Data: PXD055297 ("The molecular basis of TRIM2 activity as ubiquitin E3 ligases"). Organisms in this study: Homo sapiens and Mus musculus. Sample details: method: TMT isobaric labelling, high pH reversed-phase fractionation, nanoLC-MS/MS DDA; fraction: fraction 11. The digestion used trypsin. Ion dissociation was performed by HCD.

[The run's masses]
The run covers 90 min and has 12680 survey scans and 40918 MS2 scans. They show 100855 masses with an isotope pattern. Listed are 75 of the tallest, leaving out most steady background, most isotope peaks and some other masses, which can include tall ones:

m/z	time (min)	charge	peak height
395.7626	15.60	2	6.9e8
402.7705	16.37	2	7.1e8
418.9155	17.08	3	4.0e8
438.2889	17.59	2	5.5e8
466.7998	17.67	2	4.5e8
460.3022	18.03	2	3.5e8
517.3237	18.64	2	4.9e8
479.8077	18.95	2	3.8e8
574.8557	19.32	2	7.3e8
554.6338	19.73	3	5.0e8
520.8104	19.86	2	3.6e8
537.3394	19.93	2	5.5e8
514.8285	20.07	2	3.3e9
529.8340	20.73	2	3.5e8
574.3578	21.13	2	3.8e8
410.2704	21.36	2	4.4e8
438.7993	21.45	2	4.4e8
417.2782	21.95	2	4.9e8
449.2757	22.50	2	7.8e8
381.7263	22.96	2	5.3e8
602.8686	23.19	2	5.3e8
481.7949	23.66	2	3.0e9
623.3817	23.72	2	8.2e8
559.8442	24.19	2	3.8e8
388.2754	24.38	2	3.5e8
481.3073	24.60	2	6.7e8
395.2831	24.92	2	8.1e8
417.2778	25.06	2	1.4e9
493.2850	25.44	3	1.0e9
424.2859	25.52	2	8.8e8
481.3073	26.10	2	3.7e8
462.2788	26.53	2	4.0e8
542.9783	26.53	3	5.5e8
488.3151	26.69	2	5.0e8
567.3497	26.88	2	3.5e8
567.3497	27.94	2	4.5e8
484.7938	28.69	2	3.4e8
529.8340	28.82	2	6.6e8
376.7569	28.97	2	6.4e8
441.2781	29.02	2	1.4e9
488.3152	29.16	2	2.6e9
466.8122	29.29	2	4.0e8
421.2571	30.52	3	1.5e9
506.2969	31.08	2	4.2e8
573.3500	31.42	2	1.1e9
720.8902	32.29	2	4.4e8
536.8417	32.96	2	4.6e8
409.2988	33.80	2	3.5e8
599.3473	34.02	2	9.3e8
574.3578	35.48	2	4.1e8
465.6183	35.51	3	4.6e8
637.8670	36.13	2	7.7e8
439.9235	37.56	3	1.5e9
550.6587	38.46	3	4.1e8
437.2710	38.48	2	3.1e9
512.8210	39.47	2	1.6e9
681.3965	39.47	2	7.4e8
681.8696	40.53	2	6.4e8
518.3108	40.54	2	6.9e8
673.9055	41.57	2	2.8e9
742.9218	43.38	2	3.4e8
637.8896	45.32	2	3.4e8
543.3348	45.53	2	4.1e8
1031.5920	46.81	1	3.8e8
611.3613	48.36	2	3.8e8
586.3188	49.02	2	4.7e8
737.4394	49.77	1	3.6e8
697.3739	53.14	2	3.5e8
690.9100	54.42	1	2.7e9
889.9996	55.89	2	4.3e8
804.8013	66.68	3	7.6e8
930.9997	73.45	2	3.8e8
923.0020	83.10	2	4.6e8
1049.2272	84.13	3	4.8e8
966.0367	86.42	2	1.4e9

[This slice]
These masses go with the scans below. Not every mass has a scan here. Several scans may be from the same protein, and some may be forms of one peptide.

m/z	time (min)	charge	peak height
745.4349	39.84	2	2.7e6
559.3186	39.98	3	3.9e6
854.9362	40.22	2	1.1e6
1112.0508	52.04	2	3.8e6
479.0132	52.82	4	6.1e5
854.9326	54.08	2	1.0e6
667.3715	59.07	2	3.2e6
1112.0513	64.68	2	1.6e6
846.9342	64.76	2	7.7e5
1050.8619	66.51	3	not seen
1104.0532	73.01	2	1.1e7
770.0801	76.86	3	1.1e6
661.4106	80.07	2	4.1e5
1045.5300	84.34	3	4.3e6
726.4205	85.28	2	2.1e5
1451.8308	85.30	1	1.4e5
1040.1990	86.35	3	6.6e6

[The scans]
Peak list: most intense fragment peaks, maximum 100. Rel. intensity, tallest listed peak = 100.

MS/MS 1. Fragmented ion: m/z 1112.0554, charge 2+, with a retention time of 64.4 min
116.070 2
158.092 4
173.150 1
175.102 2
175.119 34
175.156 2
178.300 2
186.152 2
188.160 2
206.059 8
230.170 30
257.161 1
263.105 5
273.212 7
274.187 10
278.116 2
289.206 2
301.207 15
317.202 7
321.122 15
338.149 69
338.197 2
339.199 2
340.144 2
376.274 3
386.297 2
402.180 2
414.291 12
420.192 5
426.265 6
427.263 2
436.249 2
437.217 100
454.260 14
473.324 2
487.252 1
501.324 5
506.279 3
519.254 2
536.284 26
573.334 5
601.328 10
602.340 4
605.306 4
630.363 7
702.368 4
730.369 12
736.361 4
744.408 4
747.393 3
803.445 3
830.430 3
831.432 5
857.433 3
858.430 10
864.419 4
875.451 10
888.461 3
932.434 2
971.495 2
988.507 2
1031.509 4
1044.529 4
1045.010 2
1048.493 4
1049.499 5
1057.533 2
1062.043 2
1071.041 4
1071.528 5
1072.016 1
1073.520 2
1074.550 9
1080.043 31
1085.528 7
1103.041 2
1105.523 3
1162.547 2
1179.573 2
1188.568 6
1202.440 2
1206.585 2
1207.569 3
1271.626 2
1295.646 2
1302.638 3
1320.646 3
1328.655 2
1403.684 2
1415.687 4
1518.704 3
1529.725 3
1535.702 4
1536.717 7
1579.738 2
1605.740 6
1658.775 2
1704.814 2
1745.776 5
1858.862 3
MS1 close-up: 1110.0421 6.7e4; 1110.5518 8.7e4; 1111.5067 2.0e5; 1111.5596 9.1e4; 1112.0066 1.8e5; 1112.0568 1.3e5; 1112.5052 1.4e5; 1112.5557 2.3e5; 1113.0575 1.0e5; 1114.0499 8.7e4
Matches:
* [TMT6plex]-ALSENSGM[Oxidation]NPIQTMTEVR | almost certain
Protein: T-complex protein 1 subunit epsilon (Cct5, P80316)
Identified fragments: 175.119 y1, 274.187 y2, 736.361 y6, 864.419 y7, 1074.550 y9, 301.207 b1, 414.291 b2, 501.324 b3, 630.363 b4, 744.408 b5, 831.432 b6, 888.461 b7, 158.092 y1-NH3, 257.161 y2-NH3, 487.252 y4-NH3, 1057.533 y9-NH3, 1328.655 y12-CH4SO, 1415.687 y13-CH4SO, 1529.725 y14-CH4SO, 1658.775 y15-CH4SO, 971.495 b8-CH4SO, 273.212 a1, 386.297 a2, 473.324 a3, 803.445 a6, 1080.043 precursor-CH4SO++, 1103.041 precursor-H2O++, 230.170 whole tag

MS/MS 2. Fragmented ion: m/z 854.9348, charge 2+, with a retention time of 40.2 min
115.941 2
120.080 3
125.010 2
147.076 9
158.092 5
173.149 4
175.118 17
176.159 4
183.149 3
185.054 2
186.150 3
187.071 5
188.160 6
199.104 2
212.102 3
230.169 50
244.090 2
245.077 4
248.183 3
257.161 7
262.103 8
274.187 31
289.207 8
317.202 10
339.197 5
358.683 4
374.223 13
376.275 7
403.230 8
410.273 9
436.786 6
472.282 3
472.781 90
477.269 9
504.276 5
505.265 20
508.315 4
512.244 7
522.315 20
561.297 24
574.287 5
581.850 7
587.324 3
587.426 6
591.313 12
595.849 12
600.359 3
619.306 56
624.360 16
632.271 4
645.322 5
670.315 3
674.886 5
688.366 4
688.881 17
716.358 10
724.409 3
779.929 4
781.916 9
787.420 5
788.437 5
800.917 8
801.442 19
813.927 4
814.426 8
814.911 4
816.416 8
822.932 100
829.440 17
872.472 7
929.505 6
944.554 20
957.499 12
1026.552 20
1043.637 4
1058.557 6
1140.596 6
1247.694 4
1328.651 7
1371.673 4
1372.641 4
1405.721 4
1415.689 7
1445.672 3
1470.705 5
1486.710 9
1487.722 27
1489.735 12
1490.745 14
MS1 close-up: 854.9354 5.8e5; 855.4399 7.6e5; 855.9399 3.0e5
Compared with scan 1, the neutral mass is about 514.24 Da lighter. The peaks in common include scan 1's y1 and y2. Moved by the same mass: scan 1's b7 to 374.223 (b2 here).
Matches:
* [TMT6plex]-SGMNPIQTM[Oxidation]TEVR | almost certain
Protein: T-complex protein 1 subunit epsilon (Cct5, P80316)
Identified fragments: 175.118 y1, 274.187 y2, 403.230 y3, 504.276 y4, 317.202 b1, 374.223 b2, 505.265 b3, 619.306 b4, 716.358 b5, 829.440 b6, 957.499 b7, 1058.557 b8, 158.092 y1-NH3, 257.161 y2-NH3, 816.416 y7-CH4SO, 1026.552 y9-CH4SO, 1140.596 y10-CH4SO, 1328.651 y12-CH4SO, 1371.673 b11-CH4SO, 289.207 a1, 477.269 a3, 591.313 a4, 688.366 a5, 801.442 a6, 929.505 a7, 822.932 precursor-CH4SO++, 230.169 whole tag

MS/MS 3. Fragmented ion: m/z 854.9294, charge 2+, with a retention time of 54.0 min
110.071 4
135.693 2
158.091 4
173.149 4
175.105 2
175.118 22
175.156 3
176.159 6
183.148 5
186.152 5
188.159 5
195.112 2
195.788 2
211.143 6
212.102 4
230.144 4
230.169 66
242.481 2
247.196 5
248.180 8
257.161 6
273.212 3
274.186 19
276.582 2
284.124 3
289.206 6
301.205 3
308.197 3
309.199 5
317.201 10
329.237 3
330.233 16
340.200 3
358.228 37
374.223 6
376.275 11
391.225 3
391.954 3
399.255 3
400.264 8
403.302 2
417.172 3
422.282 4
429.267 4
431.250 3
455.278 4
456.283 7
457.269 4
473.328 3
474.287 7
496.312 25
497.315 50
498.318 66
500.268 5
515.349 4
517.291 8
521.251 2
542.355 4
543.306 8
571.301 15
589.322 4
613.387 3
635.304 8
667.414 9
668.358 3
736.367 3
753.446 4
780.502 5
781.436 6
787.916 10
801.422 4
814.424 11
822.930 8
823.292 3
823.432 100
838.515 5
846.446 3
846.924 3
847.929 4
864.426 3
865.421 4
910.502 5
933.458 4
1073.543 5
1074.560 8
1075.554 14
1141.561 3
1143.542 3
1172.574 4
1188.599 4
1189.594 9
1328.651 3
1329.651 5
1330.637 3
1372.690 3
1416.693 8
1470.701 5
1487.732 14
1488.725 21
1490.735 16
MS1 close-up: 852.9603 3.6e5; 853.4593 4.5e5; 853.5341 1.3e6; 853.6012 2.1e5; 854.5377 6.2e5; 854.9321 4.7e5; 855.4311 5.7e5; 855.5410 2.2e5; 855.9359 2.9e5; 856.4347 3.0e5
The same precursor as scan 2, but 14 min later. A modification may sit on another residue here, which would move the fragments between the two sites. Recurring here: that scan's b1, b2, y1 and y2.
Matches:
* [TMT6plex]-SGM[Oxidation]NPIQTMTEVR | highly likely
Protein: T-complex protein 1 subunit epsilon (Cct5, P80316)
Identified fragments: 175.118 y1, 274.186 y2, 736.367 y6, 864.426 y7, 1188.599 y10, 317.201 b1, 374.223 b2, 521.251 b3, 635.304 b4, 1074.560 b8, 158.091 y1-NH3, 257.161 y2-NH3, 1328.651 y12-CH4SO, 571.301 b4-CH4SO, 668.358 b5-CH4SO, 781.436 b6-CH4SO, 289.206 a1, 822.930 precursor-CH4SO++, 230.169 whole tag, 1329.651 y12-CH4SO 13C

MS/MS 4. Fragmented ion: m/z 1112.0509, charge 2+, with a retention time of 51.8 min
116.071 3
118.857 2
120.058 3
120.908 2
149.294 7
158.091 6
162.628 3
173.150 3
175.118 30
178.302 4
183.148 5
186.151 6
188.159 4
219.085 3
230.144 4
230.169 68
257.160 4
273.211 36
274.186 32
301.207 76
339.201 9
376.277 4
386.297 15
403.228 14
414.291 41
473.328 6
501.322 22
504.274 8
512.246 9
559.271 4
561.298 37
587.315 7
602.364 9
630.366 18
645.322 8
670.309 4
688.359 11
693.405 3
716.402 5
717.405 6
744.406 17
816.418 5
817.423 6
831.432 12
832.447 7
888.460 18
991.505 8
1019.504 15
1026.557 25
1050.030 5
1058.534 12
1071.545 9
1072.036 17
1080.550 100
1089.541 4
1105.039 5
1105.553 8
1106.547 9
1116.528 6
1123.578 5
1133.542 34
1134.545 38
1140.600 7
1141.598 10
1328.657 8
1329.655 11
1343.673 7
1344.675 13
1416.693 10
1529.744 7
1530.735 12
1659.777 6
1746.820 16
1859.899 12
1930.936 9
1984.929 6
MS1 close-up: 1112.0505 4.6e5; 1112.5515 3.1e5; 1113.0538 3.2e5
The same precursor as scan 1, but 13 min earlier. A modification may sit on another residue here, which would move the fragments between the two sites. The peaks in common include scan 1's b2, b3, b4, b5, b6, b7, y1 and y2.
Matches:
* [TMT6plex]-ALSENSGMNPIQTM[Oxidation]TEVR | almost certain
Protein: T-complex protein 1 subunit epsilon (Cct5, P80316)
Identified fragments: 175.118 y1, 274.186 y2, 403.228 y3, 504.274 y4, 301.207 b1, 414.291 b2, 501.322 b3, 630.366 b4, 744.406 b5, 831.432 b6, 888.460 b7, 1019.504 b8, 1133.542 b9, 1343.673 b11, 158.091 y1-NH3, 257.160 y2-NH3, 587.315 y5-CH4SO, 688.359 y6-CH4SO, 816.418 y7-CH4SO, 1026.557 y9-CH4SO, 1140.600 y10-CH4SO, 1328.657 y12-CH4SO, 273.211 a1, 386.297 a2, 473.328 a3, 602.364 a4, 991.505 a8, 1105.553 a9, 339.201 int PIQ, 230.169 whole tag, 1106.547 a9 13C, 1134.545 b9 13C, 1141.598 y10-CH4SO 13C, 1329.655 y12-CH4SO 13C

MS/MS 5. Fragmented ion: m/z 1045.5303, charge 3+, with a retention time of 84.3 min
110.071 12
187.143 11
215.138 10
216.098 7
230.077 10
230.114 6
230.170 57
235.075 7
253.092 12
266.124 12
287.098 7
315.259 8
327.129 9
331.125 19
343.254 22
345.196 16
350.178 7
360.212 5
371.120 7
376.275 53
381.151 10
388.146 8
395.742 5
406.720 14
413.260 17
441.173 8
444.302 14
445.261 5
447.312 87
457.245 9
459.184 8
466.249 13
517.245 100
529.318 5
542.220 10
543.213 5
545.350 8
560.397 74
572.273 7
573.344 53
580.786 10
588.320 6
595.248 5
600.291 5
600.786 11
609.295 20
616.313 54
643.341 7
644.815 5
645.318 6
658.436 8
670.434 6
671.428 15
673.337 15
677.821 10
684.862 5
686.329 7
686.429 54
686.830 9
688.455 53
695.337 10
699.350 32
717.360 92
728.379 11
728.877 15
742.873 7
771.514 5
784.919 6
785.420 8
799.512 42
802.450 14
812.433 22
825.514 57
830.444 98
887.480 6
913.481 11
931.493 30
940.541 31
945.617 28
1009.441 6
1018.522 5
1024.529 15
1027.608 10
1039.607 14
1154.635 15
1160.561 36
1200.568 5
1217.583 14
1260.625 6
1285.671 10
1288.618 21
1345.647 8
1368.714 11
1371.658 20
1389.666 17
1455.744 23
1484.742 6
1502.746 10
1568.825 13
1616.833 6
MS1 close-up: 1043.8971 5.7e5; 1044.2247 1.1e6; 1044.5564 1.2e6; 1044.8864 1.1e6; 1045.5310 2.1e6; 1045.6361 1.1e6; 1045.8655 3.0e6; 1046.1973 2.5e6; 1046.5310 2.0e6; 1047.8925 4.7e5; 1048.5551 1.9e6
Matches:
* [TMT6plex]-DGDVTITNDGATILSM[Oxidation]MDVDHQIAK[TMT6plex] | highly likely
Protein: T-complex protein 1 subunit epsilon (Cct5, P80316)
Identified fragments: 376.275 y1, 447.312 y2, 560.397 y3, 688.455 y4, 825.514 y5, 413.260 y5++, 940.541 y6, 1039.607 y7, 1154.635 y8, 1285.671 y9, 643.341 y9++, 345.196 b1, 517.245 b3, 616.313 b4, 717.360 b5, 830.444 b6, 931.493 b7, 1160.561 b9, 1217.583 b10, 1288.618 b11, 1389.666 b12, 1502.746 b13, 671.428 y4-NH3, 1368.714 y10-CH4SO, 1455.744 y11-CH4SO, 1568.825 y12-CH4SO, 699.350 b5-H2O, 812.433 b6-H2O, 913.481 b7-H2O, 1371.658 b12-H2O, 1484.742 b13-H2O, 588.320 a4, 802.450 a6, 1260.625 a11, 187.143 int TI-CO, 215.138 int TI, 216.098 int TN, 230.077 int ND, 230.114 int GAT, 235.075 int SM[Oxidation], 253.092 int DH, 266.124 int HQ, 287.098 int NDG, 331.125 int TND, 381.151 int DHQ, 388.146 int TNDG, 110.071 immonium H, 230.170 whole tag

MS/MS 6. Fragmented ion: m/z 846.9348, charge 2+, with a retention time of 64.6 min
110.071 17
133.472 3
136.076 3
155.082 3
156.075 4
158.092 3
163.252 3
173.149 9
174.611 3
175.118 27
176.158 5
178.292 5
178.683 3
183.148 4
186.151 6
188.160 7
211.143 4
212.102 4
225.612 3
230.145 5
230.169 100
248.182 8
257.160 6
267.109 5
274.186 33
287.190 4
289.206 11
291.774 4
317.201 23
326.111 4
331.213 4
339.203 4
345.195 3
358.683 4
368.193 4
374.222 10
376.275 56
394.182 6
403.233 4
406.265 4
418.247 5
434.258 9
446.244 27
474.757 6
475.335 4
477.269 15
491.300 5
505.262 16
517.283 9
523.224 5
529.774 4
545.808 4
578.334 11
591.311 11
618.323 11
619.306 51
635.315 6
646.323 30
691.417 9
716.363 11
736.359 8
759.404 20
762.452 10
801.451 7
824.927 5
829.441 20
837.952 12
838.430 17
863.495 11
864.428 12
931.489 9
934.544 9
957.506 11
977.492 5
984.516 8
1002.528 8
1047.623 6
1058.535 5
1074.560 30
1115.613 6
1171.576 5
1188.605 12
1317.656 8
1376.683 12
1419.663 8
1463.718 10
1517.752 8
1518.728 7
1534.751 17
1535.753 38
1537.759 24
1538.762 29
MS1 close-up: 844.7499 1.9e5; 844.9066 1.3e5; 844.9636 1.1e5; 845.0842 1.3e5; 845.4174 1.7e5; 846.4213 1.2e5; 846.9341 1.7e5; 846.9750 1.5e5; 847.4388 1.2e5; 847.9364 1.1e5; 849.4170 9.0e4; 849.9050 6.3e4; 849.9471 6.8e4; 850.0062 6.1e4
Compared with scan 3, this peptide measures about 15.99 Da lighter. Shared peaks include that scan's b1, b2, y1, y2, y6, y7 and y10. Moved by the same mass: scan 3's b3 to 505.262, b4 to 619.306.
Matches:
* [TMT6plex]-SGMNPIQTMTEVR | almost certain
Protein: T-complex protein 1 subunit epsilon (Cct5, P80316)
Identified fragments: 175.118 y1, 274.186 y2, 403.233 y3, 635.315 y5, 736.359 y6, 864.428 y7, 977.492 y8, 1074.560 y9, 1188.605 y10, 1376.683 y12, 317.201 b1, 374.222 b2, 505.262 b3, 619.306 b4, 716.363 b5, 829.441 b6, 957.506 b7, 1058.535 b8, 1419.663 b11, 1518.728 b12, 158.092 y1-NH3, 257.160 y2-NH3, 1171.576 b9-H2O, 289.206 a1, 477.269 a3, 591.311 a4, 801.451 a6, 838.430 precursor-NH3++, 339.203 int PIQ, 230.169 whole tag

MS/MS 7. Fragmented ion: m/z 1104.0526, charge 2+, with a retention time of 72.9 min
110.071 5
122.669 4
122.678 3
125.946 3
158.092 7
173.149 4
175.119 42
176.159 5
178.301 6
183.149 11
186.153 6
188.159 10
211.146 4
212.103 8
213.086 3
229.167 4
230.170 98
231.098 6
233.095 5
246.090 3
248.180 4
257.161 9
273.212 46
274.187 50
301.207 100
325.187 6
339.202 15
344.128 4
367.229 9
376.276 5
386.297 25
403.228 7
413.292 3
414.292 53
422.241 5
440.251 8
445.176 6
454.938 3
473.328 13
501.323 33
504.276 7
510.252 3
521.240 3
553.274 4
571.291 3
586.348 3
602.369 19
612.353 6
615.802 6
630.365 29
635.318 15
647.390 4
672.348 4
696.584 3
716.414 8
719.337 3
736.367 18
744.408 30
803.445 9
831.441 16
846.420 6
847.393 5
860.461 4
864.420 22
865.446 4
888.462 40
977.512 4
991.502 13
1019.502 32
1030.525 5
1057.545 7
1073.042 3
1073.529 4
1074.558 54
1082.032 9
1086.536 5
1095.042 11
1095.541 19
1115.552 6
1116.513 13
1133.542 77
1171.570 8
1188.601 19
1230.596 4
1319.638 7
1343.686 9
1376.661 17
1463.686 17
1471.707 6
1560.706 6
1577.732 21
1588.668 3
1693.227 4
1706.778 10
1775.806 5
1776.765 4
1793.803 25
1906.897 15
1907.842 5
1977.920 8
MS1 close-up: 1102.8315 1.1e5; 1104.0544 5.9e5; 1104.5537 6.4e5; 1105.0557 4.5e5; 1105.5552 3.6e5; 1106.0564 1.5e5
Against scan 4, the neutral mass is about 16.00 Da lighter. Shared peaks include scan 4's b7, b8, b9, b11, y1, y2, y3 and y4.
Matches:
* [TMT6plex]-ALSENSGMNPIQTMTEVR | almost certain
Protein: T-complex protein 1 subunit epsilon (Cct5, P80316)
Identified fragments: 175.119 y1, 274.187 y2, 403.228 y3, 504.276 y4, 635.318 y5, 736.367 y6, 864.420 y7, 977.512 y8, 1074.558 y9, 1188.601 y10, 1319.638 y11, 1376.661 y12, 1463.686 y13, 1577.732 y14, 1706.778 y15, 1793.803 y16, 1906.897 y17, 301.207 b1, 414.292 b2, 501.323 b3, 630.365 b4, 744.408 b5, 831.441 b6, 888.462 b7, 1019.502 b8, 1133.542 b9, 1230.596 b10, 1343.686 b11, 158.092 y1-NH3, 257.161 y2-NH3, 719.337 y6-NH3, 846.420 y7-H2O, 847.393 y7-NH3, 1171.570 y10-NH3, 1560.706 y14-NH3, 1775.806 y16-H2O, 612.353 b4-H2O, 1116.513 b9-NH3, 273.212 a1, 386.297 a2, 473.328 a3, 602.369 a4, 716.414 a5, 803.445 a6, 860.461 a7, 991.502 a8, 1095.042 precursor-H2O++, 1095.541 precursor-NH3++, 183.149 int PI-CO, 211.146 int PI, 212.103 int NP, 213.086 int TE-H2O, 231.098 int TE, 233.095 int TM, 246.090 int MN, 325.187 int NPI, 339.202 int PIQ, 440.251 int PIQT, 571.291 int PIQTM, 230.170 whole tag

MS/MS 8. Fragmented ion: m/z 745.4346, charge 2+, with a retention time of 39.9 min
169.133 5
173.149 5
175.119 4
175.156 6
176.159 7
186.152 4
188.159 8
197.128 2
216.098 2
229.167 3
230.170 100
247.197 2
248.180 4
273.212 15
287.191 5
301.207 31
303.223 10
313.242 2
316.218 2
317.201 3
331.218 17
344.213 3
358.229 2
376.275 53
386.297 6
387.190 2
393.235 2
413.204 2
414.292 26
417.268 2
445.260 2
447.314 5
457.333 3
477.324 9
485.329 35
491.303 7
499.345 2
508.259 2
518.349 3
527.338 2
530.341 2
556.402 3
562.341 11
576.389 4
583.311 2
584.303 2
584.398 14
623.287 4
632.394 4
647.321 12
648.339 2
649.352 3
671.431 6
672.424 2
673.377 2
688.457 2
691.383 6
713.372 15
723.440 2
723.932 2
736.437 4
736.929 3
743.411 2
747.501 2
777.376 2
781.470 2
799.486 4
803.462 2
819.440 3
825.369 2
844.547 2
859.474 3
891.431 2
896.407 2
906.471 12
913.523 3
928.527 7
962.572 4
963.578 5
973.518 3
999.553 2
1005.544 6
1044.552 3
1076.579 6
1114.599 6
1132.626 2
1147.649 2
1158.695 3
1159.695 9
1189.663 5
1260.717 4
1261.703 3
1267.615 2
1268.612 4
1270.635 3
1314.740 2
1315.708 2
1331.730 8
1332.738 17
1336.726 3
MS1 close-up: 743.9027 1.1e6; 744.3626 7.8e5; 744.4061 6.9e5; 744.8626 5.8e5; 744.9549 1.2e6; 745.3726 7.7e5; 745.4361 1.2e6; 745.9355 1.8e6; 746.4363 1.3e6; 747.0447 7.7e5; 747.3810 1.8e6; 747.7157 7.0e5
Matches:
* [TMT6plex]-ALAVSQEADK[TMT6plex] | almost certain
Protein: T-complex protein 1 subunit epsilon (Cct5, P80316)
Identified fragments: 376.275 y1, 491.303 y2, 562.341 y3, 691.383 y4, 819.440 y5, 906.471 y6, 1005.544 y7, 1076.579 y8, 1189.663 y9, 301.207 b1, 414.292 b2, 485.329 b3, 584.398 b4, 671.431 b5, 799.486 b6, 928.527 b7, 1114.599 b9, 673.377 y4-H2O, 781.470 b6-H2O, 273.212 a1, 386.297 a2, 457.333 a3, 556.402 a4, 736.437 precursor-H2O++, 736.929 precursor-NH3++, 216.098 int SQ, 230.170 whole tag

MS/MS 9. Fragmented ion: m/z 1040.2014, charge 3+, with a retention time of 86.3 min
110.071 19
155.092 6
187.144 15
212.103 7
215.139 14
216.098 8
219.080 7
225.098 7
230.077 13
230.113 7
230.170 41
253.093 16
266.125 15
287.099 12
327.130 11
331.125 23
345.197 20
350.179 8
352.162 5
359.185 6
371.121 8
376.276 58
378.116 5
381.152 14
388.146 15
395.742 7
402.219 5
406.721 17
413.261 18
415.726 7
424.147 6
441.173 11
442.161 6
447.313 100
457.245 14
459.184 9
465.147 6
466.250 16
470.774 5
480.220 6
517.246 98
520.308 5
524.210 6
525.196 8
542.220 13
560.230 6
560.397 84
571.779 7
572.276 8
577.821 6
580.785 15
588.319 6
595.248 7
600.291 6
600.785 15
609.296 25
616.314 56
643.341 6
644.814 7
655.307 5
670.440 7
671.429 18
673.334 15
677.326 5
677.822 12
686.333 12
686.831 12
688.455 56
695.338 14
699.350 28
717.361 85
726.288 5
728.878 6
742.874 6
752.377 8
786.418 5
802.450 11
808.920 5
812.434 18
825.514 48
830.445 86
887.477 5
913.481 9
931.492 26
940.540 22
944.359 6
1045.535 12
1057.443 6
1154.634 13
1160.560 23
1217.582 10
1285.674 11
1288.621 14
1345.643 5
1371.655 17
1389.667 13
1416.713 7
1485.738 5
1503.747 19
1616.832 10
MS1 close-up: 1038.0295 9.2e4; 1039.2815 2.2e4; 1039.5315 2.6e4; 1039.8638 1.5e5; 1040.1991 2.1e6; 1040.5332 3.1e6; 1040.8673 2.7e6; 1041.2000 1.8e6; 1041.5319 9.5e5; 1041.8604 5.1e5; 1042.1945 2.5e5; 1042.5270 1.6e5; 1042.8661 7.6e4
Relative to scan 5, the neutral mass is about 15.99 Da lighter. The peaks in common include that scan's y3, y4, y5, y5++, y6, y8, y9 and y9++.
Matches:
* [TMT6plex]-DGDVTITNDGATILSMMDVDHQIAK[TMT6plex] | almost certain
Protein: T-complex protein 1 subunit epsilon (Cct5, P80316)
Identified fragments: 376.276 y1, 447.313 y2, 560.397 y3, 688.455 y4, 825.514 y5, 413.261 y5++, 940.540 y6, 470.774 y6++, 520.308 y7++, 1154.634 y8, 577.821 y8++, 1285.674 y9, 643.341 y9++, 1416.713 y10, 1503.747 y11, 752.377 y11++, 1616.832 y12, 808.920 y12++, 345.197 b1, 402.219 b2, 517.246 b3, 616.314 b4, 717.361 b5, 830.445 b6, 931.492 b7, 1045.535 b8, 1160.560 b9, 1217.582 b10, 1288.621 b11, 1389.667 b12, 670.440 y4-H2O, 671.429 y4-NH3, 699.350 b5-H2O, 812.434 b6-H2O, 913.481 b7-H2O, 1371.655 b12-H2O, 1485.738 b13-NH3, 588.319 a4, 802.450 a6, 187.144 int TI-CO, 212.103 int GAT-H2O, 215.139 int TI, 216.098 int TN, 219.080 int SM, 225.098 int DH-CO, 230.077 int ND, 230.113 int GAT, 253.093 int DH, 266.125 int HQ, 287.099 int NDG, 331.125 int TND, 352.162 int VDH, 378.116 int MMD, 381.152 int DHQ, 388.146 int TNDG, 465.147 int SMMD, 480.220 int VDHQ, 110.071 immonium H, 230.170 whole tag

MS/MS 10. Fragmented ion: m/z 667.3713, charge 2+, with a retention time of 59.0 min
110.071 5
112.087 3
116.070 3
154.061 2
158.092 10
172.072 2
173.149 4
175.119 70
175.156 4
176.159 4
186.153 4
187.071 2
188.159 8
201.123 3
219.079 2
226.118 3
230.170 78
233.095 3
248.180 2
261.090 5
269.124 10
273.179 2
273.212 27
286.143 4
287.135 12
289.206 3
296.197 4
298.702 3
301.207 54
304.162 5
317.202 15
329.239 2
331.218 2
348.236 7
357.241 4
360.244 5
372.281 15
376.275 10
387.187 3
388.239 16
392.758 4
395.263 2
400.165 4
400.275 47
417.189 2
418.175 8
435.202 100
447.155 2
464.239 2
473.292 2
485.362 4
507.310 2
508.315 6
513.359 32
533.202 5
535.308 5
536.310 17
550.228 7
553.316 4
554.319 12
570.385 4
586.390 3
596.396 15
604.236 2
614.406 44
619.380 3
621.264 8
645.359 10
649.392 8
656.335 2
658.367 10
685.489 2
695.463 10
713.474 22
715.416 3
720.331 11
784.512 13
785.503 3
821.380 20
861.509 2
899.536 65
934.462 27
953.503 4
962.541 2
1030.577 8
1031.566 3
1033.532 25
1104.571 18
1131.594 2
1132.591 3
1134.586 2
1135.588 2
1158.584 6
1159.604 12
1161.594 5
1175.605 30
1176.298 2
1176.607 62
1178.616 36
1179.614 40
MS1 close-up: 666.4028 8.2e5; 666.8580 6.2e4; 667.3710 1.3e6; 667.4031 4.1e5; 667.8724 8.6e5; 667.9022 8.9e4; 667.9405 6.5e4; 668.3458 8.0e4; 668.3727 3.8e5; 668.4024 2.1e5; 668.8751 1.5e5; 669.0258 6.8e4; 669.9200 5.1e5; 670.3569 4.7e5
Matches:
* [TMT6plex]-AVLTVADMER | almost certain
Protein: T-complex protein 1 subunit epsilon (Cct5, P80316)
Identified fragments: 175.119 y1, 304.162 y2, 435.202 y3, 550.228 y4, 621.264 y5, 720.331 y6, 821.380 y7, 934.462 y8, 1033.532 y9, 301.207 b1, 400.275 b2, 513.359 b3, 614.406 b4, 713.474 b5, 784.512 b6, 899.536 b7, 1030.577 b8, 158.092 y1-NH3, 287.135 y2-NH3, 417.189 y3-H2O, 418.175 y3-NH3, 533.202 y4-NH3, 604.236 y5-NH3, 596.396 b4-H2O, 695.463 b5-H2O, 273.212 a1, 372.281 a2, 485.362 a3, 658.367 precursor-H2O++, 187.071 int AD, 201.123 int TV, 233.095 int ME-CO, 261.090 int ME, 387.187 int TVAD, 447.155 int ADME, 112.087 immonium R-NH3, 230.170 whole tag

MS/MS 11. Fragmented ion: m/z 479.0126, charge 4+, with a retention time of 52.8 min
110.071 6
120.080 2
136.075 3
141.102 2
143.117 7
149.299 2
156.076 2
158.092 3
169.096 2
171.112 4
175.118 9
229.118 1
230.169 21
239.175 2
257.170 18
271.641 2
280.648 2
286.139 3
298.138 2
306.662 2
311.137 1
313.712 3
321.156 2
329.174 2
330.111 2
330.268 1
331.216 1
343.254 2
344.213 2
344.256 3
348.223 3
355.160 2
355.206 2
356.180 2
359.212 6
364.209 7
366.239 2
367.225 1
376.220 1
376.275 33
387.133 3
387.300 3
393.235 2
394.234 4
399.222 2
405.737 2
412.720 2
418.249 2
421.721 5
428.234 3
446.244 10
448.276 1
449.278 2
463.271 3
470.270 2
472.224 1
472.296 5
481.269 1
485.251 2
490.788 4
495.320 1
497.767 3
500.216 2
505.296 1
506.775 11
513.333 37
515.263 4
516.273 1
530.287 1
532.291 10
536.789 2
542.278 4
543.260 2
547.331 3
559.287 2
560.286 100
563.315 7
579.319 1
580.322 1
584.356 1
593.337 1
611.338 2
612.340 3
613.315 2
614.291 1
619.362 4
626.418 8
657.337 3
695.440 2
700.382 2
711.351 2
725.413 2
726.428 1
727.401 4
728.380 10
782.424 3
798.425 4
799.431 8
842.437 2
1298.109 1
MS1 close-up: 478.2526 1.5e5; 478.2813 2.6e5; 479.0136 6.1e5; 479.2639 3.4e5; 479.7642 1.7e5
Matches:
* [TMT6plex]-ESNPALGIDC[Carbamidomethyl]LHK[TMT6plex] picked at isotope +1 | highly likely
Protein: T-complex protein 1 subunit epsilon (Cct5, P80316)
Identified fragments: 376.275 y1, 513.333 y2, 257.170 y2++, 626.418 y3, 313.712 y3++, 359.212 b1, 446.244 b2, 560.286 b3, 657.337 b4, 728.380 b5, 495.320 y2-H2O, 428.234 b2-H2O, 542.278 b3-H2O, 543.260 b3-NH3, 711.351 b5-NH3, 331.216 a1, 418.249 a2, 532.291 a3, 700.382 a5, 141.102 int PA-CO, 143.117 int LG-CO, 169.096 int PA, 171.112 int LG, 229.118 int ID, 286.139 int GID, 399.222 int LGID, 110.071 immonium H, 230.169 whole tag

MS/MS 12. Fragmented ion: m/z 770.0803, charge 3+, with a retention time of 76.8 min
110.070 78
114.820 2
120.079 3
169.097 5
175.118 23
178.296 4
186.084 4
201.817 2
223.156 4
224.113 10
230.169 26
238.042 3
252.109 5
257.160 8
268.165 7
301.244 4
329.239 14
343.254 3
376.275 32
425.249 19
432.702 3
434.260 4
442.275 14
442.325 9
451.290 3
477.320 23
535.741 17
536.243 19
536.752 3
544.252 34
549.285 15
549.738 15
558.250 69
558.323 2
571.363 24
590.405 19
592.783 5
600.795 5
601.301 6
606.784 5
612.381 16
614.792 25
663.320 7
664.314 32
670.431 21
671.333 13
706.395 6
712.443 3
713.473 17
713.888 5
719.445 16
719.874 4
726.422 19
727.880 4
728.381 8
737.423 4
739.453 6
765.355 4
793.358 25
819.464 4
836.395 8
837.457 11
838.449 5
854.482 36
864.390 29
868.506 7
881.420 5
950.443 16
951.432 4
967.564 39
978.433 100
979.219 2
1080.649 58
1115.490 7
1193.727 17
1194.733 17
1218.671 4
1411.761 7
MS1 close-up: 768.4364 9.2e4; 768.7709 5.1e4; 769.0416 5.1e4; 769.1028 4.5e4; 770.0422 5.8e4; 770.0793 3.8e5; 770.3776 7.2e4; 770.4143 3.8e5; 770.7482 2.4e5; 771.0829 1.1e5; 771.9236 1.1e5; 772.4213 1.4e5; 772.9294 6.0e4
Matches:
* [TMT6plex]-GFDDEANHLLLQNGLPAVR | almost certain
Protein: T-complex protein 1 subunit epsilon (Cct5, P80316)
Identified fragments: 175.118 y1, 442.275 y4, 612.381 y6, 726.422 y7, 854.482 y8, 967.564 y9, 1080.649 y10, 1193.727 y11, 434.260 b2, 549.285 b3, 664.314 b4, 793.358 b5, 864.390 b6, 978.433 b7, 1115.490 b8, 558.250 b8++, 614.792 b9++, 671.333 b10++, 727.880 b11++, 257.160 y2-NH3, 425.249 y4-NH3, 837.457 y8-NH3, 549.738 b8-NH3++, 765.355 a5, 836.395 a6, 950.443 a7, 169.097 int PA, 224.113 int NH-CO, 252.109 int NH, 268.165 int GLP, 477.320 int HLLL, 110.070 immonium H, 120.079 immonium F, 230.169 whole tag, 1194.733 y11 13C

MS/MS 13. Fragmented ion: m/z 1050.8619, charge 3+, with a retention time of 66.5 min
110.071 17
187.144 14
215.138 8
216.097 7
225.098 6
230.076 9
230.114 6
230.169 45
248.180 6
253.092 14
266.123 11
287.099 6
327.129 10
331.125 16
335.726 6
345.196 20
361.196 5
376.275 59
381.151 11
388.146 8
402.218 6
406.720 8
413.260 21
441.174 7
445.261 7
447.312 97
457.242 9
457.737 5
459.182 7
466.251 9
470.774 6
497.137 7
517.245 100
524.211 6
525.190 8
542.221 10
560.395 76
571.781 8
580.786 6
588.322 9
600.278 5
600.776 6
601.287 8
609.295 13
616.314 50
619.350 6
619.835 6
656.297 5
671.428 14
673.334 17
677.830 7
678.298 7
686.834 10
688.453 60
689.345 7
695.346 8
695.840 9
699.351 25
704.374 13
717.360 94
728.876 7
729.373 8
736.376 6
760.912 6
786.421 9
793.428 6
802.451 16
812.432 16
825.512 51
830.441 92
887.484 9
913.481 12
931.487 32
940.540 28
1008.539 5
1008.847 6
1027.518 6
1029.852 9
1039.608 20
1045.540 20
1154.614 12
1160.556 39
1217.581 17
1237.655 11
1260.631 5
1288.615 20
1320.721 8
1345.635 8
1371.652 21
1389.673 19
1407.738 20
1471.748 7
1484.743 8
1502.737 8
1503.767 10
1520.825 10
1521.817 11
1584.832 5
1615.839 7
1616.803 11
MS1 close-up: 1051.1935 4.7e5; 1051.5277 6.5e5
Compared with scan 5, the neutral mass is about 15.99 Da heavier. Shared peaks include that scan's y1, y2, y3, y4, y5, y5++, y6 and y7.
Matches:
* [TMT6plex]-DGDVTITNDGATILSM[Oxidation]M[Oxidation]DVDHQIAK[TMT6plex] | almost certain
Protein: T-complex protein 1 subunit epsilon (Cct5, P80316)
Identified fragments: 376.275 y1, 447.312 y2, 560.395 y3, 688.453 y4, 825.512 y5, 413.260 y5++, 940.540 y6, 470.774 y6++, 1039.608 y7, 345.196 b1, 402.218 b2, 517.245 b3, 616.314 b4, 717.360 b5, 830.441 b6, 931.487 b7, 1045.540 b8, 1160.556 b9, 1217.581 b10, 1288.615 b11, 1389.673 b12, 1502.737 b13, 1615.839 b14, 671.428 y4-NH3, 1584.832 y12-CH4SO, 699.351 b5-H2O, 812.432 b6-H2O, 913.481 b7-H2O, 1027.518 b8-H2O, 1371.652 b12-H2O, 1484.743 b13-H2O, 802.451 a6, 1260.631 a11, 187.144 int TI-CO, 215.138 int TI, 216.097 int TN, 225.098 int DH-CO, 230.076 int ND, 230.114 int GAT, 253.092 int DH, 266.123 int HQ, 287.099 int NDG, 331.125 int TND, 381.151 int DHQ, 388.146 int TNDG, 497.137 int SM[Oxidation]M[Oxidation]D, 110.071 immonium H, 230.169 whole tag

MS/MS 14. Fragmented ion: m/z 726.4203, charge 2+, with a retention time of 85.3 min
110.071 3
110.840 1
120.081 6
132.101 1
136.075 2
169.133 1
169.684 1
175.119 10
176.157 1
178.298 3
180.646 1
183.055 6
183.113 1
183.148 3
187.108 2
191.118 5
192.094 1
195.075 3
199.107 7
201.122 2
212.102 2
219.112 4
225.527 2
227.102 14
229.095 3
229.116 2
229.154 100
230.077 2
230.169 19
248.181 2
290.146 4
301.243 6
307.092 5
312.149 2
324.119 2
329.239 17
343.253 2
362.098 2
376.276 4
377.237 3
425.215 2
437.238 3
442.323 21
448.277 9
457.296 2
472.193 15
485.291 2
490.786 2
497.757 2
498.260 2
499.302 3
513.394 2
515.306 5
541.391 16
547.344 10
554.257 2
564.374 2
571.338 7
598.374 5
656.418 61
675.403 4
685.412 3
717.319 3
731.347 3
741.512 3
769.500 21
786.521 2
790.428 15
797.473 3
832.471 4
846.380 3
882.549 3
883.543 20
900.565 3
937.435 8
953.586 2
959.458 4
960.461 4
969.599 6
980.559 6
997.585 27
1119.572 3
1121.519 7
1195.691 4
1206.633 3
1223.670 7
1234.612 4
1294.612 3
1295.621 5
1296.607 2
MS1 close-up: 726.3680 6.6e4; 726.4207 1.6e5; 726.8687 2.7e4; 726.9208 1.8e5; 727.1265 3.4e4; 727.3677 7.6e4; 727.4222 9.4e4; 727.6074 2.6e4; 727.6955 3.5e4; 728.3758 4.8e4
Matches:
* [TMT6plex]-VLVDINNPEPL | almost certain
Protein: T-complex protein 1 subunit epsilon (Cct5, P80316)
Identified fragments: 132.101 y1, 229.154 y2, 329.239 b1, 442.323 b2, 541.391 b3, 656.418 b4, 769.500 b5, 883.543 b6, 997.585 b7, 1223.670 b9, 437.238 y4-H2O, 980.559 b7-NH3, 301.243 a1, 513.394 a3, 1195.691 a9, 199.107 int PE-CO, 201.122 int DI-CO, 212.102 int NP, 227.102 int PE, 229.095 int NN, 229.116 int DI, 230.169 whole tag

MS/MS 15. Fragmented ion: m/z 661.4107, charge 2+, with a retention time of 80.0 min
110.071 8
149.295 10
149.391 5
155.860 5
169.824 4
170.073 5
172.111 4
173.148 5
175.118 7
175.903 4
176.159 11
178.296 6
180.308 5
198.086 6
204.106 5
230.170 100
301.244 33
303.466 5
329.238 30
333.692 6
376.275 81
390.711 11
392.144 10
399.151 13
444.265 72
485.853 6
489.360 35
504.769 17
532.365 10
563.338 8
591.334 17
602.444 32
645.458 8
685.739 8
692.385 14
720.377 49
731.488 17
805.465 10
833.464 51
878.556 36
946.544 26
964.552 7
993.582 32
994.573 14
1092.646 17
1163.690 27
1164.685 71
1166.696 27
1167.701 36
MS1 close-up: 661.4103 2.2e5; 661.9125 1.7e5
Matches:
* [TMT6plex]-VDFELIK[TMT6plex] | almost certain
Protein: T-complex protein 1 subunit epsilon (Cct5, P80316)
Identified fragments: 376.275 y1, 489.360 y2, 602.444 y3, 731.488 y4, 878.556 y5, 993.582 y6, 329.238 b1, 444.265 b2, 591.334 b3, 720.377 b4, 833.464 b5, 946.544 b6, 301.244 a1, 563.338 a3, 692.385 a4, 805.465 a5, 392.144 int DFE, 230.170 whole tag

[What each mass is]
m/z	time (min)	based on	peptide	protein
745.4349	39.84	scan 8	[TMT6plex]-ALAVSQEADK[TMT6plex]	Cct5
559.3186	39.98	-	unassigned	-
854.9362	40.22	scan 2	[TMT6plex]-SGMNPIQTM[Oxidation]TEVR	Cct5
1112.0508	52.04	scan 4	[TMT6plex]-ALSENSGMNPIQTM[Oxidation]TEVR	Cct5
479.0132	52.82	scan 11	[TMT6plex]-ESNPALGIDC[Carbamidomethyl]LHK[TMT6plex] picked at isotope +1	Cct5
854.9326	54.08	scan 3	[TMT6plex]-SGM[Oxidation]NPIQTMTEVR	Cct5
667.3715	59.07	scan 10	[TMT6plex]-AVLTVADMER	Cct5
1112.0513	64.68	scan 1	[TMT6plex]-ALSENSGM[Oxidation]NPIQTMTEVR	Cct5
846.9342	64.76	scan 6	[TMT6plex]-SGMNPIQTMTEVR	Cct5
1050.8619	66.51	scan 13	[TMT6plex]-DGDVTITNDGATILSM[Oxidation]M[Oxidation]DVDHQIAK[TMT6plex]	Cct5
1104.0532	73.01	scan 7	[TMT6plex]-ALSENSGMNPIQTMTEVR	Cct5
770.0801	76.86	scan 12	[TMT6plex]-GFDDEANHLLLQNGLPAVR	Cct5
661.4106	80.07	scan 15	[TMT6plex]-VDFELIK[TMT6plex]	Cct5
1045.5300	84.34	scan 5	[TMT6plex]-DGDVTITNDGATILSM[Oxidation]MDVDHQIAK[TMT6plex]	Cct5
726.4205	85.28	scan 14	[TMT6plex]-VLVDINNPEPL	Cct5
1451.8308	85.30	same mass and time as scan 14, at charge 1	[TMT6plex]-VLVDINNPEPL	Cct5
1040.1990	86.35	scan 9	[TMT6plex]-DGDVTITNDGATILSMMDVDHQIAK[TMT6plex]	Cct5

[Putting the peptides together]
- Scans 1, 2, 3, 4, 5, 6, 7, 8, 9, 10, 11, 12, 13, 14 and 15: 9 peptides of T-complex protein 1 subunit epsilon (Cct5, P80316). These scans cover residues 65-89, 155-165, 192-201, 204-210, 305-323, 430-439, 461-478 and 484-496 of its 541 residues.